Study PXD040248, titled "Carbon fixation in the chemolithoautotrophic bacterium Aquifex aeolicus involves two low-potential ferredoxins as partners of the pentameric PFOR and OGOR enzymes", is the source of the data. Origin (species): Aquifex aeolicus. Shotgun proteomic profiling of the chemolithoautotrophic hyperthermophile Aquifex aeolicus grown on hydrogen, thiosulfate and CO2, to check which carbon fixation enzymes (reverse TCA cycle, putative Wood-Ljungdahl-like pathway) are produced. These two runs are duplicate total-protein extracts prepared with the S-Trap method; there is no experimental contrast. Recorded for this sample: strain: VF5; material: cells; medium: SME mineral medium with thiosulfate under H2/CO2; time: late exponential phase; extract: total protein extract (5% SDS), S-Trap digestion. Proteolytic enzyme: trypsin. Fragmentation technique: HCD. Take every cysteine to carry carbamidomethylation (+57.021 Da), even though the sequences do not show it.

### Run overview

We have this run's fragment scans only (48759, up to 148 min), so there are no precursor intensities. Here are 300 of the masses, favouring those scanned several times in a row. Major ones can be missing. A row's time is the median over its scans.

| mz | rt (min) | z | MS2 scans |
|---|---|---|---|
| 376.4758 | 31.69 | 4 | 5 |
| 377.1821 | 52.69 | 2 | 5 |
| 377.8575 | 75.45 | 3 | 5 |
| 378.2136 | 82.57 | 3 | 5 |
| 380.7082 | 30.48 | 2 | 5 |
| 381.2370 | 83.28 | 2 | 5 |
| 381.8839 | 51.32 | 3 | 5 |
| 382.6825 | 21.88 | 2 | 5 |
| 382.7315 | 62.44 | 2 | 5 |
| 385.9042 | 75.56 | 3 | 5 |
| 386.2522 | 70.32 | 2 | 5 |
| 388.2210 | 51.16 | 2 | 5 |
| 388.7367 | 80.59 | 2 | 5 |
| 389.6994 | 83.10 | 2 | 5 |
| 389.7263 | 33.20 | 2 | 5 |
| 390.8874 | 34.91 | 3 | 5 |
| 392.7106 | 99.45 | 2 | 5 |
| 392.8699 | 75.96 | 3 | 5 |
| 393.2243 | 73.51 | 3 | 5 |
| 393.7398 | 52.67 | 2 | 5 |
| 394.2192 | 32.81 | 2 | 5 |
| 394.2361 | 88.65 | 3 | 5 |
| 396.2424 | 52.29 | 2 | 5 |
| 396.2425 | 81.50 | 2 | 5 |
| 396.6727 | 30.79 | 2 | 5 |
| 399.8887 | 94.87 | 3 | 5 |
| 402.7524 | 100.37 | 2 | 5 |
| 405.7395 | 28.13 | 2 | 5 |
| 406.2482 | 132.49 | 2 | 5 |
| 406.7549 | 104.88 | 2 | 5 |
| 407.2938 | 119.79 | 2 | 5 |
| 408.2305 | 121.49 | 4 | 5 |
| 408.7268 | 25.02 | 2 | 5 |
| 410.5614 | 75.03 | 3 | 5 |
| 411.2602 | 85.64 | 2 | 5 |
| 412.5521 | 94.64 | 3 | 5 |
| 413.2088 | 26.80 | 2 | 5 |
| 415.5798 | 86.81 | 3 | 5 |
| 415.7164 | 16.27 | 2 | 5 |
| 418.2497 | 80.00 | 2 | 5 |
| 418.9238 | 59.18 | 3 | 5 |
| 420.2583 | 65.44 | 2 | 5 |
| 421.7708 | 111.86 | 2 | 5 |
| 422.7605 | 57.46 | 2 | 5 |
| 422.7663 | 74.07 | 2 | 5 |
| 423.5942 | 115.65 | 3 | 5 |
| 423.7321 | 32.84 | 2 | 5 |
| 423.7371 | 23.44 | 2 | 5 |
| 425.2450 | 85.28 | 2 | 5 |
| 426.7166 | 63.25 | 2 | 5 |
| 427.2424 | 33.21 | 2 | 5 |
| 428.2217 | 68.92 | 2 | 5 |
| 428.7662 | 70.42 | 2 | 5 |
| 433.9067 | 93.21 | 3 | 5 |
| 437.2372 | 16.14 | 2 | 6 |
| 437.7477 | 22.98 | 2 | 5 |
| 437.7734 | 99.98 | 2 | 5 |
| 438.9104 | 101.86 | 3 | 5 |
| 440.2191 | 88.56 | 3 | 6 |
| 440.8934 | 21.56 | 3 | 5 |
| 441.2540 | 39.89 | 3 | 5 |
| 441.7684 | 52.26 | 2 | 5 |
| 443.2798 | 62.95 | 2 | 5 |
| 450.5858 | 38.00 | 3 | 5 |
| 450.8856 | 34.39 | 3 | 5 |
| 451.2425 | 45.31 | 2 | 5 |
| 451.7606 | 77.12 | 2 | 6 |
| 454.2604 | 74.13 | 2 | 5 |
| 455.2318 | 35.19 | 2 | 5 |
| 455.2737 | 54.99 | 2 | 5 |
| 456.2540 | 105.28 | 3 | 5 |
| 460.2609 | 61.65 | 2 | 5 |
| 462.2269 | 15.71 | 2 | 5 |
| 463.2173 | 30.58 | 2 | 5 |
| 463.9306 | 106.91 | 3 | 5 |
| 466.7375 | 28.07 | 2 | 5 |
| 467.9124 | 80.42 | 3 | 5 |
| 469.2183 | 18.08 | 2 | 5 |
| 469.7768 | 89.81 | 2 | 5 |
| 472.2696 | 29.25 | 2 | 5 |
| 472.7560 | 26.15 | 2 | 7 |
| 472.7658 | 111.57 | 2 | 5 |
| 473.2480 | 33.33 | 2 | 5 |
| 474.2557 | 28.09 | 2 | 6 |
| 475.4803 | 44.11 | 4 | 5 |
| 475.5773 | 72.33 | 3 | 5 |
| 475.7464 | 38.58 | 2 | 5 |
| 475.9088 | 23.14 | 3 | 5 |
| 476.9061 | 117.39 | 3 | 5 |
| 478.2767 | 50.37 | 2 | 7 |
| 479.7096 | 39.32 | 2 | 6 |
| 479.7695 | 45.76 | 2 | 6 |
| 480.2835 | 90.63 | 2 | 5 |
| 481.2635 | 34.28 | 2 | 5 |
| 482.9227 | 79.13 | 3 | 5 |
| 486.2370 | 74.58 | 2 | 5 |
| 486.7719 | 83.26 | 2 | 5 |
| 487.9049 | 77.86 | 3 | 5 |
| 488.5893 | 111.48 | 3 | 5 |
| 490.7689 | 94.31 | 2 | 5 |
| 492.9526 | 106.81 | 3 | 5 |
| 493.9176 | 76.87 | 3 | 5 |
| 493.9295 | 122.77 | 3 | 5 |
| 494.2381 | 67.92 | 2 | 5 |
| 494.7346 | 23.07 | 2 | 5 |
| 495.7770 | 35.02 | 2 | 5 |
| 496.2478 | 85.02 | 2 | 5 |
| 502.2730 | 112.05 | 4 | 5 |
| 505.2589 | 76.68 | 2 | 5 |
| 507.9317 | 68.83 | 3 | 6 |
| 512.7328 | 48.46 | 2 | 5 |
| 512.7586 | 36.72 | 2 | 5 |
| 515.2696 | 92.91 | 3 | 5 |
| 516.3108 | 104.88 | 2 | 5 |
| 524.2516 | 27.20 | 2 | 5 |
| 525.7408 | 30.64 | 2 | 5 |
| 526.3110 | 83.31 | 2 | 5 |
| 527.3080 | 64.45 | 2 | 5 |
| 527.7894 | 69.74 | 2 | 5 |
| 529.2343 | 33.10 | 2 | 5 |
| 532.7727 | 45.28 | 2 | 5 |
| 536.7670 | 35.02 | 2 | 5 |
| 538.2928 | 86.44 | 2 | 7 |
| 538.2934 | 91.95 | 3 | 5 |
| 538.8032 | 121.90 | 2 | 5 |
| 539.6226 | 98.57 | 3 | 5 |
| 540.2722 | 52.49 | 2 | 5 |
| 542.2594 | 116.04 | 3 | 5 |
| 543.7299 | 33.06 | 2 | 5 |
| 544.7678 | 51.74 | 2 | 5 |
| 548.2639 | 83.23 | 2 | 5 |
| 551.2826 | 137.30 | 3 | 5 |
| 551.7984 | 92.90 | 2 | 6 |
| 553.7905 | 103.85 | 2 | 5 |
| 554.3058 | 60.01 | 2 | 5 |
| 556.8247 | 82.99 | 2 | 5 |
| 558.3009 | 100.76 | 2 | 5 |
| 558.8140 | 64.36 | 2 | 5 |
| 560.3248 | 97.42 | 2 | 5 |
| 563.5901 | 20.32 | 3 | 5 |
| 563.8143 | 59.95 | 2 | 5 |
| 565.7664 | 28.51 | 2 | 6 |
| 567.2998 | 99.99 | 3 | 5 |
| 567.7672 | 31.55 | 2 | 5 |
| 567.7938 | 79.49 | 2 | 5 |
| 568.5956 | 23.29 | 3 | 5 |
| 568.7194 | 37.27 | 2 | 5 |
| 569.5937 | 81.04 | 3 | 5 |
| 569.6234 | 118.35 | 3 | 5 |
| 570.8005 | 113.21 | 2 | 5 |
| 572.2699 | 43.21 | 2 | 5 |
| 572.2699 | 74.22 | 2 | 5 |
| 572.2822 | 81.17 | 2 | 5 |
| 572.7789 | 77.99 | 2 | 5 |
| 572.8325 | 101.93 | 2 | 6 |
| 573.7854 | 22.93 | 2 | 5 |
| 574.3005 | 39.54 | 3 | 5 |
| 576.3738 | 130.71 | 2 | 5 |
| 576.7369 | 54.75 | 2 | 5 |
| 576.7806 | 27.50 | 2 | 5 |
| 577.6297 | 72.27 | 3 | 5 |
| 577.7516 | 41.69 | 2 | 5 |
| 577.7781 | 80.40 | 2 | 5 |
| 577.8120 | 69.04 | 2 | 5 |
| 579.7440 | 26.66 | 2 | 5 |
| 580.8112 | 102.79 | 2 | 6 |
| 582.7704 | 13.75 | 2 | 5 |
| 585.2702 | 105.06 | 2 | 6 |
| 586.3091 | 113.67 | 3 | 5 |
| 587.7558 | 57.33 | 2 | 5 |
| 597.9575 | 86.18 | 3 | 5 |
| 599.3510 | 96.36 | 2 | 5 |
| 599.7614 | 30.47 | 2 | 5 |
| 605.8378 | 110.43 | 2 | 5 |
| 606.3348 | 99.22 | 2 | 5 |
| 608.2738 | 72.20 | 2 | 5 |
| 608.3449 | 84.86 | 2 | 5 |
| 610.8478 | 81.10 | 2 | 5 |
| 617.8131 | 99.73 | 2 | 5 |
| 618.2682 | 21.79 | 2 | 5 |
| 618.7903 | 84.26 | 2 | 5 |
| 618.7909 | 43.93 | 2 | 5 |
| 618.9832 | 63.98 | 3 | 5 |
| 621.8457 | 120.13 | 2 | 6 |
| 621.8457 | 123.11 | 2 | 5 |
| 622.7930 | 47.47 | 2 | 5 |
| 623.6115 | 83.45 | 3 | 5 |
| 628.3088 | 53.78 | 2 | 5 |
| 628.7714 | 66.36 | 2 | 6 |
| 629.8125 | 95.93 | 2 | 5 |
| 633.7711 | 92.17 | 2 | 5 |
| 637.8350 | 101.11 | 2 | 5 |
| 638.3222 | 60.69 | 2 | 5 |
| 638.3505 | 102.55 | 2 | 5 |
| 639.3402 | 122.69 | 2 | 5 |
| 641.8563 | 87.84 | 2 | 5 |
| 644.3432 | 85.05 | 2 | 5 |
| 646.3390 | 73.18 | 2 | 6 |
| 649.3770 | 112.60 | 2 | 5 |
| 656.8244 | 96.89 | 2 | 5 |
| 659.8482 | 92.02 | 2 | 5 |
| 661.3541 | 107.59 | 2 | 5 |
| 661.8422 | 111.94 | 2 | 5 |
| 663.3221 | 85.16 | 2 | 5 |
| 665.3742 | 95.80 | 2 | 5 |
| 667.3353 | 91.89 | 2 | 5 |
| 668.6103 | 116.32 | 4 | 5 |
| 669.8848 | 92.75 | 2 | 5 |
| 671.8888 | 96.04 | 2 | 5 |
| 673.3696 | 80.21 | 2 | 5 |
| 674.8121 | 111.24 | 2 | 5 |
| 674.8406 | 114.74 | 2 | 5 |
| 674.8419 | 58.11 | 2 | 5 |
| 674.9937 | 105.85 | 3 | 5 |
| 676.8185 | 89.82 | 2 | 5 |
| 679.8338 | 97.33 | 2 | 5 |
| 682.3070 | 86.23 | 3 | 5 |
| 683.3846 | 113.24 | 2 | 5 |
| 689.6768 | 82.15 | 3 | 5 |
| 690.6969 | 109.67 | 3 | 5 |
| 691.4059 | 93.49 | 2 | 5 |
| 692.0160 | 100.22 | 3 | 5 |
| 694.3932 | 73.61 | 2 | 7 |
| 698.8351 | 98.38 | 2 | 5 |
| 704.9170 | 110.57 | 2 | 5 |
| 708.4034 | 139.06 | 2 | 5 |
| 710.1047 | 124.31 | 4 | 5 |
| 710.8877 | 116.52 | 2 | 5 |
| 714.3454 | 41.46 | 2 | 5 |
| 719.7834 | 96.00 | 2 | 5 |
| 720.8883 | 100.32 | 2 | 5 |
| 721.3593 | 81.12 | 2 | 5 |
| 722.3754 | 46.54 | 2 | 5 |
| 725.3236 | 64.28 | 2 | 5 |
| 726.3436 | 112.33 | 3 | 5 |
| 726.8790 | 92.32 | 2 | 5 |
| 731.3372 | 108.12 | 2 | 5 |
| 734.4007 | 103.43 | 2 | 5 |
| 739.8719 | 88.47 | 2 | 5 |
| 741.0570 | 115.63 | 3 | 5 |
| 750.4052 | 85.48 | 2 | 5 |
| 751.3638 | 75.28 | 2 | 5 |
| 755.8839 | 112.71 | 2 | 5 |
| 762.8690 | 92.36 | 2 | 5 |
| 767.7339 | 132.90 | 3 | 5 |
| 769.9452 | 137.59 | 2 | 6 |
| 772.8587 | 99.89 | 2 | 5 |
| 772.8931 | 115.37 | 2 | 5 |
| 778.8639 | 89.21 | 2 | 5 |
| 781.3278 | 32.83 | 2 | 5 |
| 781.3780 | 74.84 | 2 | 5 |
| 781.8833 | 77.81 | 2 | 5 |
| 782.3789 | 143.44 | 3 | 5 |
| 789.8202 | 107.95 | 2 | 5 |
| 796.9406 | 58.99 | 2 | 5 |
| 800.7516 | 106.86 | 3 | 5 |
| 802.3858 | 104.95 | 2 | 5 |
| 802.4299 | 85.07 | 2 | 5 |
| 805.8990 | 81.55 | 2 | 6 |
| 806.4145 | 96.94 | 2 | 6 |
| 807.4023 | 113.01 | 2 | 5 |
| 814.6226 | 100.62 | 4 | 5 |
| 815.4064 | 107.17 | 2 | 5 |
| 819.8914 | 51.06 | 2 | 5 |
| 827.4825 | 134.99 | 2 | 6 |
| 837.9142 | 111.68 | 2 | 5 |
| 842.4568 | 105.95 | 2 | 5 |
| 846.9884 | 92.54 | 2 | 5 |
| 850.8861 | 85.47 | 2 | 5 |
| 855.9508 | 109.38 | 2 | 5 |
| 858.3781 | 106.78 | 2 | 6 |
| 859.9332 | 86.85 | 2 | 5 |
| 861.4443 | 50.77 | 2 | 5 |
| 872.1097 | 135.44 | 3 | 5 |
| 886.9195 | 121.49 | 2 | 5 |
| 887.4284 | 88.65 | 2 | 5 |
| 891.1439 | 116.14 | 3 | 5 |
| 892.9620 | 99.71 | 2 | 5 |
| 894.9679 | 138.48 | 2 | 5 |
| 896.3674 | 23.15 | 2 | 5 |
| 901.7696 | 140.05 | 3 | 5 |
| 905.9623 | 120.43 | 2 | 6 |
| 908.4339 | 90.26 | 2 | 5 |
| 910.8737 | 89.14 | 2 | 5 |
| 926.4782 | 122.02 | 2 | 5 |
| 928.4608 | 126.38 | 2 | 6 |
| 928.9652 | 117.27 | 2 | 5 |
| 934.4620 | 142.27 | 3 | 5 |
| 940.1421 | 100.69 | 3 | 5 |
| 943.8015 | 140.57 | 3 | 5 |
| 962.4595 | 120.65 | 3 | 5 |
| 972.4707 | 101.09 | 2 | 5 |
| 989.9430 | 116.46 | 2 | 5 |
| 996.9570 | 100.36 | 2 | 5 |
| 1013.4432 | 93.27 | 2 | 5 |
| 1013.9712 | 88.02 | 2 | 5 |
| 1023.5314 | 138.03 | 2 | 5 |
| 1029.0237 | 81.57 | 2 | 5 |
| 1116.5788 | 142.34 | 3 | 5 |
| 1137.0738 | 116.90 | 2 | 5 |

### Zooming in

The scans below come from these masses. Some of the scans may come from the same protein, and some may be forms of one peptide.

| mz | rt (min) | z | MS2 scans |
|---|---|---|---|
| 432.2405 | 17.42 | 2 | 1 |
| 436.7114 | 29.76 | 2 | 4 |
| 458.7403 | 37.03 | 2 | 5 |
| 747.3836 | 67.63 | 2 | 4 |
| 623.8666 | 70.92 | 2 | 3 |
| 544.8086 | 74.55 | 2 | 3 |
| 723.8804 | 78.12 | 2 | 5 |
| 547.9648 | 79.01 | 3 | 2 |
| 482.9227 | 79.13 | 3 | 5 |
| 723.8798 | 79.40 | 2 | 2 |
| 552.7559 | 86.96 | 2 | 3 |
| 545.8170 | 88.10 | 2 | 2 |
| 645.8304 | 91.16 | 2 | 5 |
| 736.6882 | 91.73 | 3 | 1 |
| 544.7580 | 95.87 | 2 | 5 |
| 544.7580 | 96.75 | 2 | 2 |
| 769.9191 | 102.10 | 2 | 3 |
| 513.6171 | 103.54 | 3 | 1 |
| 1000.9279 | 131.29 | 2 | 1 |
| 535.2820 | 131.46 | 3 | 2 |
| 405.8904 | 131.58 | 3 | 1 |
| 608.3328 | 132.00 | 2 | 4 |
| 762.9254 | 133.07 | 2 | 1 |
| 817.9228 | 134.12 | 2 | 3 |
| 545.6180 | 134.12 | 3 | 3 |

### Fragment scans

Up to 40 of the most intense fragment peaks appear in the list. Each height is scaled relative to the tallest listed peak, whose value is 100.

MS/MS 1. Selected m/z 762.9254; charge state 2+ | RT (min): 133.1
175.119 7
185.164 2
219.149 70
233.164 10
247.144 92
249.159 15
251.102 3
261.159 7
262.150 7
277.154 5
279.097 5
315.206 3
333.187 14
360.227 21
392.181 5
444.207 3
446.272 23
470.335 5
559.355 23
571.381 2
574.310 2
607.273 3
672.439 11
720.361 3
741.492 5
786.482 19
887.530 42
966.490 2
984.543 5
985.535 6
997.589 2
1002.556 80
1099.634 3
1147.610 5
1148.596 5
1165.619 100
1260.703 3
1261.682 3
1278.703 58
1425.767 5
Best hit: VFLYDTNLILASR 99%
Source protein: Uncharacterized protein (aq_2140, O67897)
Interpreted peaks:
mz,ion
175.119,y1
219.149,a2
233.164,int. FL-CO
247.144,b2
249.159,int. LY-CO
251.102,int. YD-CO
261.159,int. FL
262.150,y2
277.154,int. LY
279.097,int. YD
333.187,y3
360.227,b3
392.181,int. LYD
444.207,int. DTNL
446.272,y4
559.355,y5
574.310,y10-H2O²⁺
672.439,y6
786.482,y7
887.530,y8
966.490,b8
984.543,y9-H2O
985.535,y9-NH3
1002.556,y9
1147.610,y10-H2O
1148.596,y10-NH3
1165.619,y10
1260.703,y11-H2O
1261.682,y11-NH3
1278.703,y11
1425.767,y12

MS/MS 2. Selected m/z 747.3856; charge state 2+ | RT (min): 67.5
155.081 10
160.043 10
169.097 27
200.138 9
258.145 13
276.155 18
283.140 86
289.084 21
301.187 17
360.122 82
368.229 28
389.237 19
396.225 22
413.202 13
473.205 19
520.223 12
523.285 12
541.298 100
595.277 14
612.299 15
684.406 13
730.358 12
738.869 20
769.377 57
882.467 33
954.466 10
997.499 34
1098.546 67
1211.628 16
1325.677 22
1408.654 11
Best hit: none found

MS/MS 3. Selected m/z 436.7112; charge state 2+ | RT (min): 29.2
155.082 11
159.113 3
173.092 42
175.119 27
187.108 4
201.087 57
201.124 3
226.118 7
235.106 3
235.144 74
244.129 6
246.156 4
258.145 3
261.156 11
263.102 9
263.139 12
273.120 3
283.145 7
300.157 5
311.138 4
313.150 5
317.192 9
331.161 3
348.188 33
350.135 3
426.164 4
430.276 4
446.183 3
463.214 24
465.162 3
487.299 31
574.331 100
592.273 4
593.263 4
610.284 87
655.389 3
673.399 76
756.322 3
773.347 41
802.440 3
Best hit: VYFDSNK 99%
Source protein: Peptidoglycan associated lipoprotein (pal, O67903)
Interpreted peaks:
mz,ion
235.106,int. FD-CO
235.144,a2
244.129,y2-NH3
261.156,y2
263.102,int. FD
263.139,b2
283.145,int. YF-CO
311.138,int. YF
331.161,y3-NH3
348.188,y3
350.135,int. FDS
426.164,int. YFD
463.214,y4
592.273,y5-H2O
593.263,y5-NH3
610.284,y5
756.322,y6-NH3
773.347,y6
Looks chimeric with: AEVSGLAAR (2+, m/z 437.24): y1 175.119, b2 201.087, y2 246.156, b3 300.157, y3 317.192, y4 430.276, y5 487.299, y6 574.331, y7 673.399, y8 802.440

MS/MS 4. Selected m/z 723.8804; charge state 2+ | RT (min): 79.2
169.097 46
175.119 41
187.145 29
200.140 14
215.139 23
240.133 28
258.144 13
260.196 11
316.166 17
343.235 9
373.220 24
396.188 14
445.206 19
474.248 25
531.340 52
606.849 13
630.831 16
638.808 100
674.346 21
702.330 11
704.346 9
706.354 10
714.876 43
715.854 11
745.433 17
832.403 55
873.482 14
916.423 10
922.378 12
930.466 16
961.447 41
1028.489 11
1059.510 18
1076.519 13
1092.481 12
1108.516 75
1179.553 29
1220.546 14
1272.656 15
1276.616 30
Best hit: VSALESDVDSLRR 99%
Source protein: Peptidoglycan associated lipoprotein (pal, O67903)
Interpreted peaks:
mz,ion
169.097,b2-H2O
175.119,y1
240.133,b3-H2O
258.144,b3
373.220,y6²⁺
474.248,y8²⁺
531.340,y4
630.831,y11²⁺
674.346,y12²⁺
702.330,b7
714.876,precursor-H2O²⁺
745.433,y6
916.423,b9
930.466,y8-NH3
1059.510,y9-NH3
1272.656,b12

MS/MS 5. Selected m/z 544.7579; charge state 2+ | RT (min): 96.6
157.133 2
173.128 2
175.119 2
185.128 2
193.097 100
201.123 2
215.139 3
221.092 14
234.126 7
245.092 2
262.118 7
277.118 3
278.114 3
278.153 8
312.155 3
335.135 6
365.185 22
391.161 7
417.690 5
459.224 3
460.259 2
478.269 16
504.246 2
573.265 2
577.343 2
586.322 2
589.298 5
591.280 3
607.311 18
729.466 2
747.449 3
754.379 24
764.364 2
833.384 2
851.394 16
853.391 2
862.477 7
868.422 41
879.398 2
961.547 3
Best hit: GYNFELSMK 99%
Source protein: Peptidoglycan associated lipoprotein (pal, O67903)
Interpreted peaks:
mz,ion
173.128,int. LS-CO
193.097,a2
201.123,int. LS
221.092,b2
234.126,int. NF-CO
262.118,int. NF
277.118,int. FE
278.114,int. YN
278.153,y2
335.135,b3
365.185,y3
391.161,int. NFE
460.259,y4-H2O
478.269,y4
504.246,int. NFEL
589.298,y5-H2O
607.311,y5
754.379,y6
851.394,y7-NH3
868.422,y7

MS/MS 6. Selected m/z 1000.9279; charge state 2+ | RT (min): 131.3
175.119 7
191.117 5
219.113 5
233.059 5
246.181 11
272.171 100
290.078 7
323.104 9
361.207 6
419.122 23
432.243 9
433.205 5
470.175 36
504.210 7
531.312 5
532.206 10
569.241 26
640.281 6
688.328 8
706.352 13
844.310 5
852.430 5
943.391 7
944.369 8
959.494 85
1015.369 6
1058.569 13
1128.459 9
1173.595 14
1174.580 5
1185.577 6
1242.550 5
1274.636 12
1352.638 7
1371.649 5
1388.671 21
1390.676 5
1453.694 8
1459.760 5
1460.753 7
Best hit: none found

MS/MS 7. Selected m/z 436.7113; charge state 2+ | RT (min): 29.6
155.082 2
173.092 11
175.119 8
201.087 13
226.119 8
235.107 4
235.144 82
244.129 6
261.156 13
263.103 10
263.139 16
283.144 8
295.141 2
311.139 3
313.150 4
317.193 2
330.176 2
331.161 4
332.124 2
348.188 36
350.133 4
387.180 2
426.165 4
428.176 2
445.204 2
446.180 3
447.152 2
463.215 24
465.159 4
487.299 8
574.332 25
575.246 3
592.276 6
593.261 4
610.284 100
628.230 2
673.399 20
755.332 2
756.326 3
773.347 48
The same precursor as scan 3 and at about the same time. Recurring here: that scan's b2, y2, y3, y4, y5 and y6.
Best hit: VYFDSNK 99%
Source protein: Peptidoglycan associated lipoprotein (pal, O67903)
Interpreted peaks:
mz,ion
235.107,int. FD-CO
235.144,a2
244.129,y2-NH3
261.156,y2
263.103,int. FD
263.139,b2
283.144,int. YF-CO
311.139,int. YF
330.176,y3-H2O
331.161,y3-NH3
332.124,int. FDS-H2O
348.188,y3
350.133,int. FDS
387.180,y6²⁺
426.165,int. YFD
445.204,y4-H2O
463.215,y4
592.276,y5-H2O
593.261,y5-NH3
610.284,y5
755.332,y6-H2O
756.326,y6-NH3
773.347,y6
Looks chimeric with: AEVSGLAAR (2+, m/z 437.24): y1 175.119, b2 201.087, y3 317.193, y5 487.299, y6 574.332, y7 673.399

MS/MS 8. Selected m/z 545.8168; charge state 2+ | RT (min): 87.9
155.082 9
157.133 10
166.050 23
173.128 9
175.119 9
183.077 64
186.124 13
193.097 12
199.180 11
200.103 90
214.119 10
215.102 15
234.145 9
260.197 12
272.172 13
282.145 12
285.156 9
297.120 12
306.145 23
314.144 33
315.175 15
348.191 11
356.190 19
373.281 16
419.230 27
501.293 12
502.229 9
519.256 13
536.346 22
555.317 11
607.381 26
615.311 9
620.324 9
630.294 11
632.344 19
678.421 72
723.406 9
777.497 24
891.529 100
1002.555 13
Best hit: AQNVAAYLIK 99%
Source protein: Peptidoglycan associated lipoprotein (pal, O67903)
Interpreted peaks:
mz,ion
183.077,b2-NH3
186.124,int. NV-CO
200.103,b2
214.119,int. NV
260.197,y2
285.156,int. NVA
297.120,b3-NH3
306.145,int. AAY
314.144,b3
348.191,int. AYL
356.190,int. NVAA
373.281,y3
419.230,int. AAYL
536.346,y4
607.381,y5
678.421,y6
891.529,y8
1002.555,y9-NH3

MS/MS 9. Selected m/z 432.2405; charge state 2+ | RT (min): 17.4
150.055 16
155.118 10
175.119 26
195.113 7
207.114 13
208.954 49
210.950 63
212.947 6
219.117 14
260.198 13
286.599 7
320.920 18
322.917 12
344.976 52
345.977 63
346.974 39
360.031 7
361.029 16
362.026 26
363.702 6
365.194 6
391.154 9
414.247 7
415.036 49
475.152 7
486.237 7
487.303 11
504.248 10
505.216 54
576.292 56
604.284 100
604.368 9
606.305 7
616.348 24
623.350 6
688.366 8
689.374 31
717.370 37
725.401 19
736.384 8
Best hit: no reliable match

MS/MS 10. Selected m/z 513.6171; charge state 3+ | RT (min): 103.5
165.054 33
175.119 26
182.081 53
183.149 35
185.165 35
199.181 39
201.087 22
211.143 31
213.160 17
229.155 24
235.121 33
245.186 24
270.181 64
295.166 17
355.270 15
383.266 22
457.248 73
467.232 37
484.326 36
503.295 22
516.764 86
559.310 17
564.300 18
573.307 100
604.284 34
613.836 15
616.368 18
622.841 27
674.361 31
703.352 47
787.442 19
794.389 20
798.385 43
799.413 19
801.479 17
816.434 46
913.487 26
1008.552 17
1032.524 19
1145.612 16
Best hit: HPEQRAVDVIVLY 99%
Source protein: Peptidoglycan associated lipoprotein (pal, O67903)
Interpreted peaks:
mz,ion
182.081,y1
235.121,b2
295.166,y2
467.232,b8²⁺
516.764,b9²⁺
564.300,b10-H2O²⁺
573.307,b10²⁺
613.836,b11-H2O²⁺
622.841,b11²⁺
1032.524,b9
1145.612,b10

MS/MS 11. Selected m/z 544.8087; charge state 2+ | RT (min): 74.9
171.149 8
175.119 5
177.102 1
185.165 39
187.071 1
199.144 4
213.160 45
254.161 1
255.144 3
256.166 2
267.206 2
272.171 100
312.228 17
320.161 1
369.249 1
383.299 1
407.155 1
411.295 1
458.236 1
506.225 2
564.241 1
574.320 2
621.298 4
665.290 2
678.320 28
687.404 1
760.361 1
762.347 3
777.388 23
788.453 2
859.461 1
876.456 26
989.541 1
Best hit: VIVVGYADPR 99%
Source protein: Peptidoglycan associated lipoprotein (pal, O67903)
Interpreted peaks:
mz,ion
171.149,int. VV-CO
175.119,y1
185.165,a2
187.071,int. AD
199.144,int. VV
213.160,b2
254.161,y2-H2O
255.144,y2-NH3
256.166,int. VVG
272.171,y2
312.228,b3
320.161,int. VGY
369.249,int. IVVG
383.299,a4
407.155,int. GYAD
411.295,b4
458.236,y4
621.298,y5
678.320,y6
760.361,y7-NH3
777.388,y7
876.456,y8
989.541,y9

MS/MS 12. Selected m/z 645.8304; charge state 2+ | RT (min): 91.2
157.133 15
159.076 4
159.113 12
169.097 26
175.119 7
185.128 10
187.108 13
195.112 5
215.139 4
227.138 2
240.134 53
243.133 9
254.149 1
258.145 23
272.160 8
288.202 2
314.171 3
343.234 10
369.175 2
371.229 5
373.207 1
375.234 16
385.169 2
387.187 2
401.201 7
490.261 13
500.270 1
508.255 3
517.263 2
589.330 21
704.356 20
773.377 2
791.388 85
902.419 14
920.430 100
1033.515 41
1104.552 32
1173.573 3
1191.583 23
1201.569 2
Relative to scan 4, this peptide measures about 156.10 Da lighter. Recurring here: scan 4's b3 and y1. Shifted by that mass: scan 4's y4 to 375.234 (y3 here), y6 to 589.330 (y5 here).
Best hit: VSALESDVDSLR 99%
Source protein: Peptidoglycan associated lipoprotein (pal, O67903)
Interpreted peaks:
mz,ion
157.133,int. AL-CO
159.076,int. SA
159.113,a2
169.097,b2-H2O
175.119,y1
185.128,int. AL
187.108,b2
215.139,int. LE-CO
240.134,b3-H2O
243.133,int. LE
254.149,int. SAL-H2O
258.145,b3
272.160,int. SAL
288.202,y2
314.171,int. ALE
343.234,a4
371.229,b4
375.234,y3
401.201,int. SALE
490.261,y4
500.270,b5
508.255,y9-H2O²⁺
517.263,y9²⁺
589.330,y5
704.356,y6
773.377,y7-H2O
791.388,y7
902.419,y8-H2O
920.430,y8
1033.515,y9
1104.552,y10
1173.573,y11-H2O
1191.583,y11

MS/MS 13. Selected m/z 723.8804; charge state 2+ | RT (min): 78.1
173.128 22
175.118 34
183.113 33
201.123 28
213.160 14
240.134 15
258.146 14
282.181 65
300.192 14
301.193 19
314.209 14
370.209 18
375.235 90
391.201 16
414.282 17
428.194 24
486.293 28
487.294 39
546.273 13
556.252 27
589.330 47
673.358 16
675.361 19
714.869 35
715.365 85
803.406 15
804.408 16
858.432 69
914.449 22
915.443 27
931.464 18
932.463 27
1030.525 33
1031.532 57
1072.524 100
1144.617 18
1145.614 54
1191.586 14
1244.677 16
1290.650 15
Relative to scan 12, the neutral mass is about 156.10 Da heavier. Shared peaks include that scan's y1, y3, y5 and y11.
Best hit: RVSALESDVDSLR 90%
Source protein: Peptidoglycan associated lipoprotein (pal, O67903)
Interpreted peaks:
mz,ion
175.118,y1
240.134,int. VSA-H2O
258.146,int. VSA
375.235,y3
589.330,y5
714.869,precursor-H2O²⁺
715.365,precursor-NH3²⁺
858.432,b8
1072.524,b10
1191.586,y11
1290.650,y12

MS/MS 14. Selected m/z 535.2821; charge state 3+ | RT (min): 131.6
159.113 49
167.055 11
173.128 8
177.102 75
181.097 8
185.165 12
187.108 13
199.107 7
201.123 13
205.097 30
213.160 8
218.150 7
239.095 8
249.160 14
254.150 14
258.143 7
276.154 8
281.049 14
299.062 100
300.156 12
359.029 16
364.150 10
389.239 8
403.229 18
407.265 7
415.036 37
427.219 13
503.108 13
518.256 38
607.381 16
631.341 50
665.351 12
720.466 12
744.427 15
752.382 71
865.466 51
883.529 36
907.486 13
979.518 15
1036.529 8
Best hit: no reliable match

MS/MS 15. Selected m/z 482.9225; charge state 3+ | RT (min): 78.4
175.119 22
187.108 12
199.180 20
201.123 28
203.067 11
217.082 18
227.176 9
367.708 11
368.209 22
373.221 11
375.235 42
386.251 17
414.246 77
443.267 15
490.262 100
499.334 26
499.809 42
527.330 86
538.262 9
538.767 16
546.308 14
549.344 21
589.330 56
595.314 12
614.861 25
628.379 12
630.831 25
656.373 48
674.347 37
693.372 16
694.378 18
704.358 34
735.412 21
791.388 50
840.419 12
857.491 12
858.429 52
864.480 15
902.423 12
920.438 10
Same neutral mass as scan 13, in a different charge state and at about the same time. The peaks in common include that scan's b8, y1, y3 and y5.
Best hit: RVSALESDVDSLR 99%
Source protein: Peptidoglycan associated lipoprotein (pal, O67903)
Interpreted peaks:
mz,ion
175.119,y1
187.108,int. VS
201.123,int. SL
203.067,int. SD
217.082,int. ES
375.235,y3
386.251,a4
414.246,b4
490.262,y4
499.334,a5
527.330,b5
589.330,y5
628.379,a6
656.373,b6
704.358,y6
791.388,y7
840.419,b8-H2O
858.429,b8
902.423,y8-H2O
920.438,y8

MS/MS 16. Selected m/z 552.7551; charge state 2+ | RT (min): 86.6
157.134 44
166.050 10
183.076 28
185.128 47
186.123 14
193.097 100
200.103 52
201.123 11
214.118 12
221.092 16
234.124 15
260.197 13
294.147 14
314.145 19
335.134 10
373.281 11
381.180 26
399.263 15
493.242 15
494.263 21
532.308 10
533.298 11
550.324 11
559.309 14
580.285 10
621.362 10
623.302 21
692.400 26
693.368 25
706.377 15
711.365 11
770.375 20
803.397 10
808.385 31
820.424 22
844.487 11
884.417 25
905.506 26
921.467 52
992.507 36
Relative to scan 5, this peptide measures about 15.99 Da heavier. Shared peaks include that scan's b2 and b3. Moved by the same mass: scan 5's y2 to 294.147, y3 to 381.180, y4 to 494.263, y5 to 623.302, y6 to 770.375.
Best hit: GYNFELSM(+15.99)K 99%
Source protein: Peptidoglycan associated lipoprotein (pal, O67903)
Interpreted peaks:
mz,ion
193.097,a2
221.092,b2
294.147,y2
335.134,b3
381.180,y3
494.263,y4
559.309,y5-CH4SO
623.302,y5
706.377,y6-CH4SO
770.375,y6
820.424,y7-CH4SO
884.417,y7
Looks chimeric with: IALDTVMGSAK (2+, m/z 553.30): b2 185.128, y5 493.242, y8 808.385, y9 921.467, y10 992.507

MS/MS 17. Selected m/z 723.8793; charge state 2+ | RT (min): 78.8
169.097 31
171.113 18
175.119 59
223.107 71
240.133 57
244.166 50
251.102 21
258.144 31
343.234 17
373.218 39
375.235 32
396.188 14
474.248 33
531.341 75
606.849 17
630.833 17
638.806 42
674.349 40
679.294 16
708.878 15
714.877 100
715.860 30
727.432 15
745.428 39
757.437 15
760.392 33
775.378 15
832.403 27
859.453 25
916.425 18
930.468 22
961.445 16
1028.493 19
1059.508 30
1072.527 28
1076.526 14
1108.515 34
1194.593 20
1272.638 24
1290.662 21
Same precursor as scan 4 and at about the same time. Recurring here: scan 4's b12, y1, y4, y6, y6²⁺, y8²⁺, y11²⁺ and y12²⁺.
Best hit: VSALESDVDSLRR 99%
Source protein: Peptidoglycan associated lipoprotein (pal, O67903)
Interpreted peaks:
mz,ion
169.097,b2-H2O
175.119,y1
240.133,b3-H2O
258.144,b3
373.218,y6²⁺
474.248,y8²⁺
531.341,y4
630.833,y11²⁺
674.349,y12²⁺
714.877,precursor-H2O²⁺
745.428,y6
916.425,b9
930.468,y8-NH3
1059.508,y9-NH3
1076.526,y9
1272.638,b12

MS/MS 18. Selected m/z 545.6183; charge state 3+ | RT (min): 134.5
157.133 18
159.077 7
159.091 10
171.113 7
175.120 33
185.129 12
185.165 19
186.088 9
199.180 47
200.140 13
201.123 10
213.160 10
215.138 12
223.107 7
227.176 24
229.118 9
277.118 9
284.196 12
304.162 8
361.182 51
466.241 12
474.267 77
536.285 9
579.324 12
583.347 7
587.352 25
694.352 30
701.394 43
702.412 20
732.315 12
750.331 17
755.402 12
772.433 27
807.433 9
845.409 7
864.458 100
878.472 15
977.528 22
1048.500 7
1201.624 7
Best hit: IASYGEELANLIGER 99%
Source protein: Peptidoglycan associated lipoprotein (pal, O67903)
Interpreted peaks:
mz,ion
157.133,a2
159.077,int. AS
171.113,int. IG
175.120,y1
185.129,b2
186.088,int. AN
199.180,int. LI-CO
227.176,int. LI
284.196,int. LIG
304.162,y2
361.182,y3
474.267,y4
587.352,y5
701.394,y6
732.315,b7-H2O
750.331,b7
755.402,y7-NH3
772.433,y7
845.409,b8-H2O
1048.500,b10

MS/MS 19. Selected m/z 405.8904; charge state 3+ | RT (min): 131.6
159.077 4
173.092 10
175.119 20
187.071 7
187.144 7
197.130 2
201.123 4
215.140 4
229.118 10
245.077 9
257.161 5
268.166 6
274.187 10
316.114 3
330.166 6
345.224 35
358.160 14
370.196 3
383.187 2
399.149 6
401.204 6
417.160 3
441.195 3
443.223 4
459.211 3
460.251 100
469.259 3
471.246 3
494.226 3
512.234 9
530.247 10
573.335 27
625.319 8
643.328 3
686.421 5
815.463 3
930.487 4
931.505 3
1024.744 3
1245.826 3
Best hit: ATLDELIDAVR 99%
Source protein: Peptidoglycan associated lipoprotein (pal, O67903)
Interpreted peaks:
mz,ion
159.077,int. DA-CO
173.092,b2
175.119,y1
187.071,int. DA
187.144,int. TL-CO
197.130,int. TL-H2O
201.123,int. LD-CO
215.140,int. TL
229.118,int. LD
245.077,int. DE
257.161,y2-NH3
268.166,b3-H2O
274.187,y2
330.166,int. TLD
345.224,y3
358.160,int. LDE
401.204,b4
443.223,y4-NH3
459.211,int. TLDE
460.251,y4
471.246,int. LDEL
512.234,b5-H2O
530.247,b5
573.335,y5
625.319,b6-H2O
643.328,b6
686.421,y6
815.463,y7
930.487,y8

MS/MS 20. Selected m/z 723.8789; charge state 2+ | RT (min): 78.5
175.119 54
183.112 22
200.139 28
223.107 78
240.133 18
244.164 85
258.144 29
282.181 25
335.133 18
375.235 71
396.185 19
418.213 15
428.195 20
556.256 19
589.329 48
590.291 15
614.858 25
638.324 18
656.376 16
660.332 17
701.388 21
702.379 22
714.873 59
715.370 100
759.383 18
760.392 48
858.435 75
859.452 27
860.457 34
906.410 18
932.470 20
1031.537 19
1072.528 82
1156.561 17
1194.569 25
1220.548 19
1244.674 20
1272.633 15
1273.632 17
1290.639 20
Same neutral mass as scan 15, at another charge and at about the same time. The peaks in common include that scan's b6, b8, y1, y3 and y5.
Best hit: RVSALESDVDSLR 90%
Source protein: Peptidoglycan associated lipoprotein (pal, O67903)
Interpreted peaks:
mz,ion
175.119,y1
240.133,int. VSA-H2O
258.144,int. VSA
375.235,y3
589.329,y5
656.376,b6
714.873,precursor-H2O²⁺
715.370,precursor-NH3²⁺
858.435,b8
1072.528,b10
1272.633,b12
1273.632,y12-NH3
1290.639,y12

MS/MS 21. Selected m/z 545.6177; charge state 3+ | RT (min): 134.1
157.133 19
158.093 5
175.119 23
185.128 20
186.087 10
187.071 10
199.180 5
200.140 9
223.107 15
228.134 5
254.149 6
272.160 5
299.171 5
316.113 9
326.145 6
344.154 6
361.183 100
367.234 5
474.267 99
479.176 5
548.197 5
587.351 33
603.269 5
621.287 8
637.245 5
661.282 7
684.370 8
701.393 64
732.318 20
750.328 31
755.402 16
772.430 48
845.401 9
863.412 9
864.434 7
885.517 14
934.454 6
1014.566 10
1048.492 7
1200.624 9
The same precursor as scan 18 and at about the same time. Shared peaks include that scan's b7, b10, y1, y3, y4, y5, y6 and y7.
Best hit: IASYGEELANLIGER 99%
Source protein: Peptidoglycan associated lipoprotein (pal, O67903)
Interpreted peaks:
mz,ion
157.133,a2
158.093,y1-NH3
175.119,y1
185.128,b2
186.087,int. AN
187.071,int. GE
200.140,int. NL-CO
228.134,int. NL
254.149,b3-H2O
272.160,b3
299.171,int. LAN
316.113,int. GEE
344.154,y3-NH3
361.183,y3
474.267,y4
479.176,int. YGEE
587.351,y5
621.287,b6
684.370,y6-NH3
701.393,y6
732.318,b7-H2O
750.328,b7
755.402,y7-NH3
772.430,y7
845.401,b8-H2O
863.412,b8
885.517,y8
934.454,b9
1014.566,y9
1048.492,b10
1200.624,y11

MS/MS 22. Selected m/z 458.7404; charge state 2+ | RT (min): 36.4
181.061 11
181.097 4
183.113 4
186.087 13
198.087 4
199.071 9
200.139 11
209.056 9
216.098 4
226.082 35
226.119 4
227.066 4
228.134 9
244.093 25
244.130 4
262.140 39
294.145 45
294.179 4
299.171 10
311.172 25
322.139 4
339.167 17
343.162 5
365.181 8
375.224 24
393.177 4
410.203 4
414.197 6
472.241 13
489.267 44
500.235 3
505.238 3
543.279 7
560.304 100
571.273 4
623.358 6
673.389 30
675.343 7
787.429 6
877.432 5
Best hit: ENIANLDK 99%
Source protein: Peptidoglycan associated lipoprotein (pal, O67903)
Interpreted peaks:
mz,ion
186.087,int. AN
200.139,int. NI-CO
216.098,a2
226.082,b2-H2O
227.066,b2-NH3
228.134,int. NI
244.093,b2
244.130,y2-H2O
262.140,y2
299.171,int. NIA
339.167,b3-H2O
343.162,int. NLD
375.224,y3
410.203,b4-H2O
414.197,int. ANLD
472.241,y4-NH3
489.267,y4
543.279,y5-NH3
560.304,y5
673.389,y6
787.429,y7

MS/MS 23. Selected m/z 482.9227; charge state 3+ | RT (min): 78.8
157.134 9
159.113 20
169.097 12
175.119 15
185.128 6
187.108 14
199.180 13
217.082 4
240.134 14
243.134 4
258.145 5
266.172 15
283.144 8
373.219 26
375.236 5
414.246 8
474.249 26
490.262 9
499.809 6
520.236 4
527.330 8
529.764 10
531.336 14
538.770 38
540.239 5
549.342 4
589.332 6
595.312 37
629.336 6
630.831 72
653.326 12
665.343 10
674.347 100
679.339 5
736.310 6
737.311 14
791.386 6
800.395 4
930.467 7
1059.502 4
Same neutral mass as scan 4, at another charge and at about the same time. Shared peaks include scan 4's b3, y1, y4, y6²⁺, y8²⁺, y11²⁺ and y12²⁺.
Best hit: VSALESDVDSLRR 99%
Source protein: Peptidoglycan associated lipoprotein (pal, O67903)
Interpreted peaks:
mz,ion
157.134,int. AL-CO
159.113,a2
169.097,b2-H2O
175.119,y1
185.128,int. AL
187.108,b2
217.082,int. ES
240.134,b3-H2O
243.134,int. LE
258.145,b3
266.172,y4²⁺
373.219,y6²⁺
474.249,y8²⁺
529.764,y9-H2O²⁺
531.336,y4
538.770,y9²⁺
595.312,y10²⁺
629.336,y5-NH3
630.831,y11²⁺
665.343,y12-H2O²⁺
674.347,y12²⁺
930.467,y8-NH3
1059.502,y9-NH3

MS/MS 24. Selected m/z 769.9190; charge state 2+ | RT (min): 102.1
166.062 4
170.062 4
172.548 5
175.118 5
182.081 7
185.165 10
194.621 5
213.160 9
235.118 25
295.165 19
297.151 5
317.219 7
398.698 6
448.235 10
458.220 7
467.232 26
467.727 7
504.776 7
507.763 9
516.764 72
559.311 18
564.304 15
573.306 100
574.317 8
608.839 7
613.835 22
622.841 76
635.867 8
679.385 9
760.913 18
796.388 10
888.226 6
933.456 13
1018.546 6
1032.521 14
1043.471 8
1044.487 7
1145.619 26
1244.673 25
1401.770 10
Same neutral mass as scan 10, at another charge. Shared peaks include scan 10's b2, b8²⁺, b9, b9²⁺, b10²⁺, b11²⁺, y1 and y2.
Best hit: HPEQRAVDVIVLY 99%
Source protein: Peptidoglycan associated lipoprotein (pal, O67903)
Interpreted peaks:
mz,ion
182.081,y1
185.165,int. VI-CO
213.160,int. VI
235.118,b2
295.165,y2
467.232,b8²⁺
507.763,b9-H2O²⁺
516.764,b9²⁺
564.304,b10-H2O²⁺
573.306,b10²⁺
613.835,b11-H2O²⁺
622.841,b11²⁺
679.385,b12²⁺
760.913,precursor-H2O²⁺
933.456,b8
1032.521,b9
1244.673,b11
1401.770,y12

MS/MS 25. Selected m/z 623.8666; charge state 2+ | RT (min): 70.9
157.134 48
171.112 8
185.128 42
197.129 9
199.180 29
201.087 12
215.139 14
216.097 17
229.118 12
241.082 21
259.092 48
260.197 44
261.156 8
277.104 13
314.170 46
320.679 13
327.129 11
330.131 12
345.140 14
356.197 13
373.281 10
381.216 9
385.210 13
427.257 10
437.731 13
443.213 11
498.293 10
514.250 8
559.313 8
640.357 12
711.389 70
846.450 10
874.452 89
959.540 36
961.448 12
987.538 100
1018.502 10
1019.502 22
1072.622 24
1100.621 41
Best hit: RAQNVAAYLIK 99%
Source protein: Peptidoglycan associated lipoprotein (pal, O67903)
Interpreted peaks:
mz,ion
171.112,int. VA
260.197,y2
320.679,b6²⁺
373.281,y3
437.731,b8²⁺
640.357,b6
711.389,b7
874.452,b8
959.540,a9
987.538,b9
1072.622,a10
1100.621,b10

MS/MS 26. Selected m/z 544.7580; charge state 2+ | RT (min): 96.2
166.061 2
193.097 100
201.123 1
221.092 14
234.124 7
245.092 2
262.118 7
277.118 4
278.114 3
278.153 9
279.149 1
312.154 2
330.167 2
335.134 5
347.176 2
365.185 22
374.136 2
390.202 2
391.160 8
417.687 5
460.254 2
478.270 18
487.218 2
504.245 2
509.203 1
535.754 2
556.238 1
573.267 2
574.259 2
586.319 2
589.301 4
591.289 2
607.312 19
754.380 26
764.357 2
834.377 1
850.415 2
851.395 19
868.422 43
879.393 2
Same precursor as scan 5 and at about the same time. Recurring here: scan 5's b2, b3, y2, y3, y4, y5, y6 and y7.
Best hit: GYNFELSMK 99%
Source protein: Peptidoglycan associated lipoprotein (pal, O67903)
Interpreted peaks:
mz,ion
193.097,a2
201.123,int. LS
221.092,b2
234.124,int. NF-CO
262.118,int. NF
277.118,int. FE
278.114,int. YN
278.153,y2
312.154,int. ELS-H2O
330.167,int. ELS
335.134,b3
347.176,y3-H2O
365.185,y3
390.202,int. FEL
391.160,int. NFE
460.254,y4-H2O
478.270,y4
504.245,int. NFEL
535.754,precursor-H2O²⁺
589.301,y5-H2O
607.312,y5
754.380,y6
850.415,y7-H2O
851.395,y7-NH3
868.422,y7

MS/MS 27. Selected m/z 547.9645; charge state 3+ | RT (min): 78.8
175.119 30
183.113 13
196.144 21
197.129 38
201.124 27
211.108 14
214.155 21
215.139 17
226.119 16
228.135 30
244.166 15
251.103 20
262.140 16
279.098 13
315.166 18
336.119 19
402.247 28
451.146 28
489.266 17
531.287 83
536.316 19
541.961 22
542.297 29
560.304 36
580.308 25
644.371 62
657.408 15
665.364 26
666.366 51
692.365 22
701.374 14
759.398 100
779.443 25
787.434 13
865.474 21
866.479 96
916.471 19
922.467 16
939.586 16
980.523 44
Against scan 22, this peptide measures about 725.41 Da heavier. Recurring here: scan 22's y2, y4, y5 and y7.
Best hit: QIEINKENIANLDK 90%
Source protein: Peptidoglycan associated lipoprotein (pal, O67903)
Interpreted peaks:
mz,ion
214.155,a2
262.140,y2
489.266,y4
541.961,precursor-H2O³⁺
542.297,precursor-H2O³⁺ iso1
560.304,y5
580.308,b5-H2O
692.365,y12-NH3²⁺
787.434,y7
916.471,y8
Looks chimeric with: INSLEVVYR (2+, m/z 546.81): y1 175.119, b2 228.135, b3 315.166, y4 536.316, y5 665.364, y7 865.474

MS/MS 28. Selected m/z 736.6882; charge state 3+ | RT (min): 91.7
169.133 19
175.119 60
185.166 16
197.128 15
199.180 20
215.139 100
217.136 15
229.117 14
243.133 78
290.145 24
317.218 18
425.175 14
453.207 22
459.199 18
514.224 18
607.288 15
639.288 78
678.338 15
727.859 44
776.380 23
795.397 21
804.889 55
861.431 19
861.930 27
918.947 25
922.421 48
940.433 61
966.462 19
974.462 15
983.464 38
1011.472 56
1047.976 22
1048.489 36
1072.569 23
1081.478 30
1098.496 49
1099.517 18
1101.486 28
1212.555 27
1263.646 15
Best hit: unassigned

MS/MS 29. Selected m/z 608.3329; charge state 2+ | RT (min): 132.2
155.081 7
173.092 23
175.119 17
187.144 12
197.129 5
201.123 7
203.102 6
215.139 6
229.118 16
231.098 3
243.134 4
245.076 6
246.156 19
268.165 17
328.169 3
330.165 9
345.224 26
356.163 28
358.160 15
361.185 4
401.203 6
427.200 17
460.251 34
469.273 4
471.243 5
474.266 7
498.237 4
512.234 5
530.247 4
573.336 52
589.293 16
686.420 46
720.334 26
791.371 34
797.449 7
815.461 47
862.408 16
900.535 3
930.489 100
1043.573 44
The same neutral mass as scan 19, at another charge. Shared peaks include scan 19's b5, y1, y3, y4, y5, y6, y7 and y8.
Best hit: ATLDELIDAVR 99%
Source protein: Peptidoglycan associated lipoprotein (pal, O67903)
Interpreted peaks:
mz,ion
155.081,b2-H2O
173.092,b2
175.119,y1
187.144,int. TL-CO
197.129,int. TL-H2O
201.123,int. LD-CO
215.139,int. TL
229.118,int. LD
243.134,int. EL
245.076,int. DE
268.165,b3-H2O
330.165,int. TLD
345.224,y3
358.160,int. LDE
401.203,b4
460.251,y4
471.243,int. LDEL
512.234,b5-H2O
530.247,b5
573.336,y5
686.420,y6
797.449,y7-H2O
815.461,y7
930.489,y8
1043.573,y9

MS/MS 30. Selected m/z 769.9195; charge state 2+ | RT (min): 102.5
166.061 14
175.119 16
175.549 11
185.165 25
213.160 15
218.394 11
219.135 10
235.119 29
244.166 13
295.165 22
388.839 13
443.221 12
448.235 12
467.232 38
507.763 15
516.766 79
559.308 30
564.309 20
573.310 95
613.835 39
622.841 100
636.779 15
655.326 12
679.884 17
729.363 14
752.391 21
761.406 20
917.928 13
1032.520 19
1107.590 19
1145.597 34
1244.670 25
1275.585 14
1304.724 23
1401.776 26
Same precursor as scan 24 and at about the same time. The peaks in common include that scan's b8²⁺, b9, b9²⁺, b10²⁺, b11, b11²⁺, y2 and y12.
Best hit: HPEQRAVDVIVLY 99%
Source protein: Peptidoglycan associated lipoprotein (pal, O67903)
Interpreted peaks:
mz,ion
185.165,int. VI-CO
213.160,int. VI
235.119,b2
295.165,y2
467.232,b8²⁺
507.763,b9-H2O²⁺
516.766,b9²⁺
564.309,b10-H2O²⁺
573.310,b10²⁺
613.835,b11-H2O²⁺
622.841,b11²⁺
761.406,precursor-NH3²⁺
1032.520,b9
1145.597,b10
1244.670,b11
1304.724,y11
1401.776,y12

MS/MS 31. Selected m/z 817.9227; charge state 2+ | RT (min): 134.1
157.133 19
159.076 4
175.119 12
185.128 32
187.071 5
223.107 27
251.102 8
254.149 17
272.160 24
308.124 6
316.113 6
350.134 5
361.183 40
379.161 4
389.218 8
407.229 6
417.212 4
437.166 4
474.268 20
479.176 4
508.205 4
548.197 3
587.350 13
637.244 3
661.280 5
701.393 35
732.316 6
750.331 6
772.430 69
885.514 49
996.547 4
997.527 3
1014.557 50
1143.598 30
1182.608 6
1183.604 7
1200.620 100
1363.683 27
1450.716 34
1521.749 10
Same neutral mass as scan 21, in a different charge state and at about the same time. Shared peaks include scan 21's y3, y4, y5, y6, y7, y8, y9 and y11.
Best hit: IASYGEELANLIGER 99%
Source protein: Peptidoglycan associated lipoprotein (pal, O67903)
Interpreted peaks:
mz,ion
157.133,a2
159.076,int. AS
175.119,y1
185.128,b2
187.071,int. GE
223.107,int. SY-CO
251.102,int. SY
254.149,b3-H2O
272.160,b3
308.124,int. SYG
316.113,int. GEE
350.134,int. YGE
361.183,y3
379.161,int. ASYG
417.212,b4-H2O
437.166,int. SYGE
474.268,y4
479.176,int. YGEE
587.350,y5
701.393,y6
732.316,b7-H2O
750.331,b7
772.430,y7
885.514,y8
996.547,y9-H2O
997.527,y9-NH3
1014.557,y9
1143.598,y10
1182.608,y11-H2O
1183.604,y11-NH3
1200.620,y11
1363.683,y12
1450.716,y13
1521.749,y14

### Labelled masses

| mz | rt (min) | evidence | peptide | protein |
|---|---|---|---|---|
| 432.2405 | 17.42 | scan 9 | unknown | - |
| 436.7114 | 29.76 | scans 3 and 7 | VYFDSNK | pal |
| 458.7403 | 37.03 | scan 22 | ENIANLDK | pal |
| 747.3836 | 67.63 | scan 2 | unknown | - |
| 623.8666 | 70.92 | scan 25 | RAQNVAAYLIK | pal |
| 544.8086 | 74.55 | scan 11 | VIVVGYADPR | pal |
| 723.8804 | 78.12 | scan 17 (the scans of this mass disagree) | VSALESDVDSLRR | pal |
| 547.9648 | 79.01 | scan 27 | QIEINKENIANLDK | pal |
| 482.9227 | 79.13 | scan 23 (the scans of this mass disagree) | VSALESDVDSLRR | pal |
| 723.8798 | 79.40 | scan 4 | VSALESDVDSLRR | pal |
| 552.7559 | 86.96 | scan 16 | GYNFELSM(+15.99)K | pal |
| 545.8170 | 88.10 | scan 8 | AQNVAAYLIK | pal |
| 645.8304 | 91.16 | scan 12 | VSALESDVDSLR | pal |
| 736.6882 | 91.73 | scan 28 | unknown | - |
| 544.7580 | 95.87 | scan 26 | GYNFELSMK | pal |
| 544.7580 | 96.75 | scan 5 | GYNFELSMK | pal |
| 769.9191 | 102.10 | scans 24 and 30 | HPEQRAVDVIVLY | pal |
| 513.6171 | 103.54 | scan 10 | HPEQRAVDVIVLY | pal |
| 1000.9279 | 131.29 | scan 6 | unknown | - |
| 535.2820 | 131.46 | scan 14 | unknown | - |
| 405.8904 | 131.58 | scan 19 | ATLDELIDAVR | pal |
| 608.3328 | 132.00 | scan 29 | ATLDELIDAVR | pal |
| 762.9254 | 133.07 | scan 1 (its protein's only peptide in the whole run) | VFLYDTNLILASR | Uncharacterized protein (O67897) (rests on one peptide) |
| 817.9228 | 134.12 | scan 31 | IASYGEELANLIGER | pal |
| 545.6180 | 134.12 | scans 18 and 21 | IASYGEELANLIGER | pal |

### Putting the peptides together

- Scans 3, 4, 5, 7, 8, 10, 11, 12, 13, 15, 16, 17, 18, 19, 20, 21, 22, 23, 24, 25, 26, 27, 29, 30 and 31: 13 peptides of Peptidoglycan associated lipoprotein (pal, O67903). These scans cover residues 53-80, 102-108, 117-127, 134-143, 147-166 and 176-203 of its 203 residues.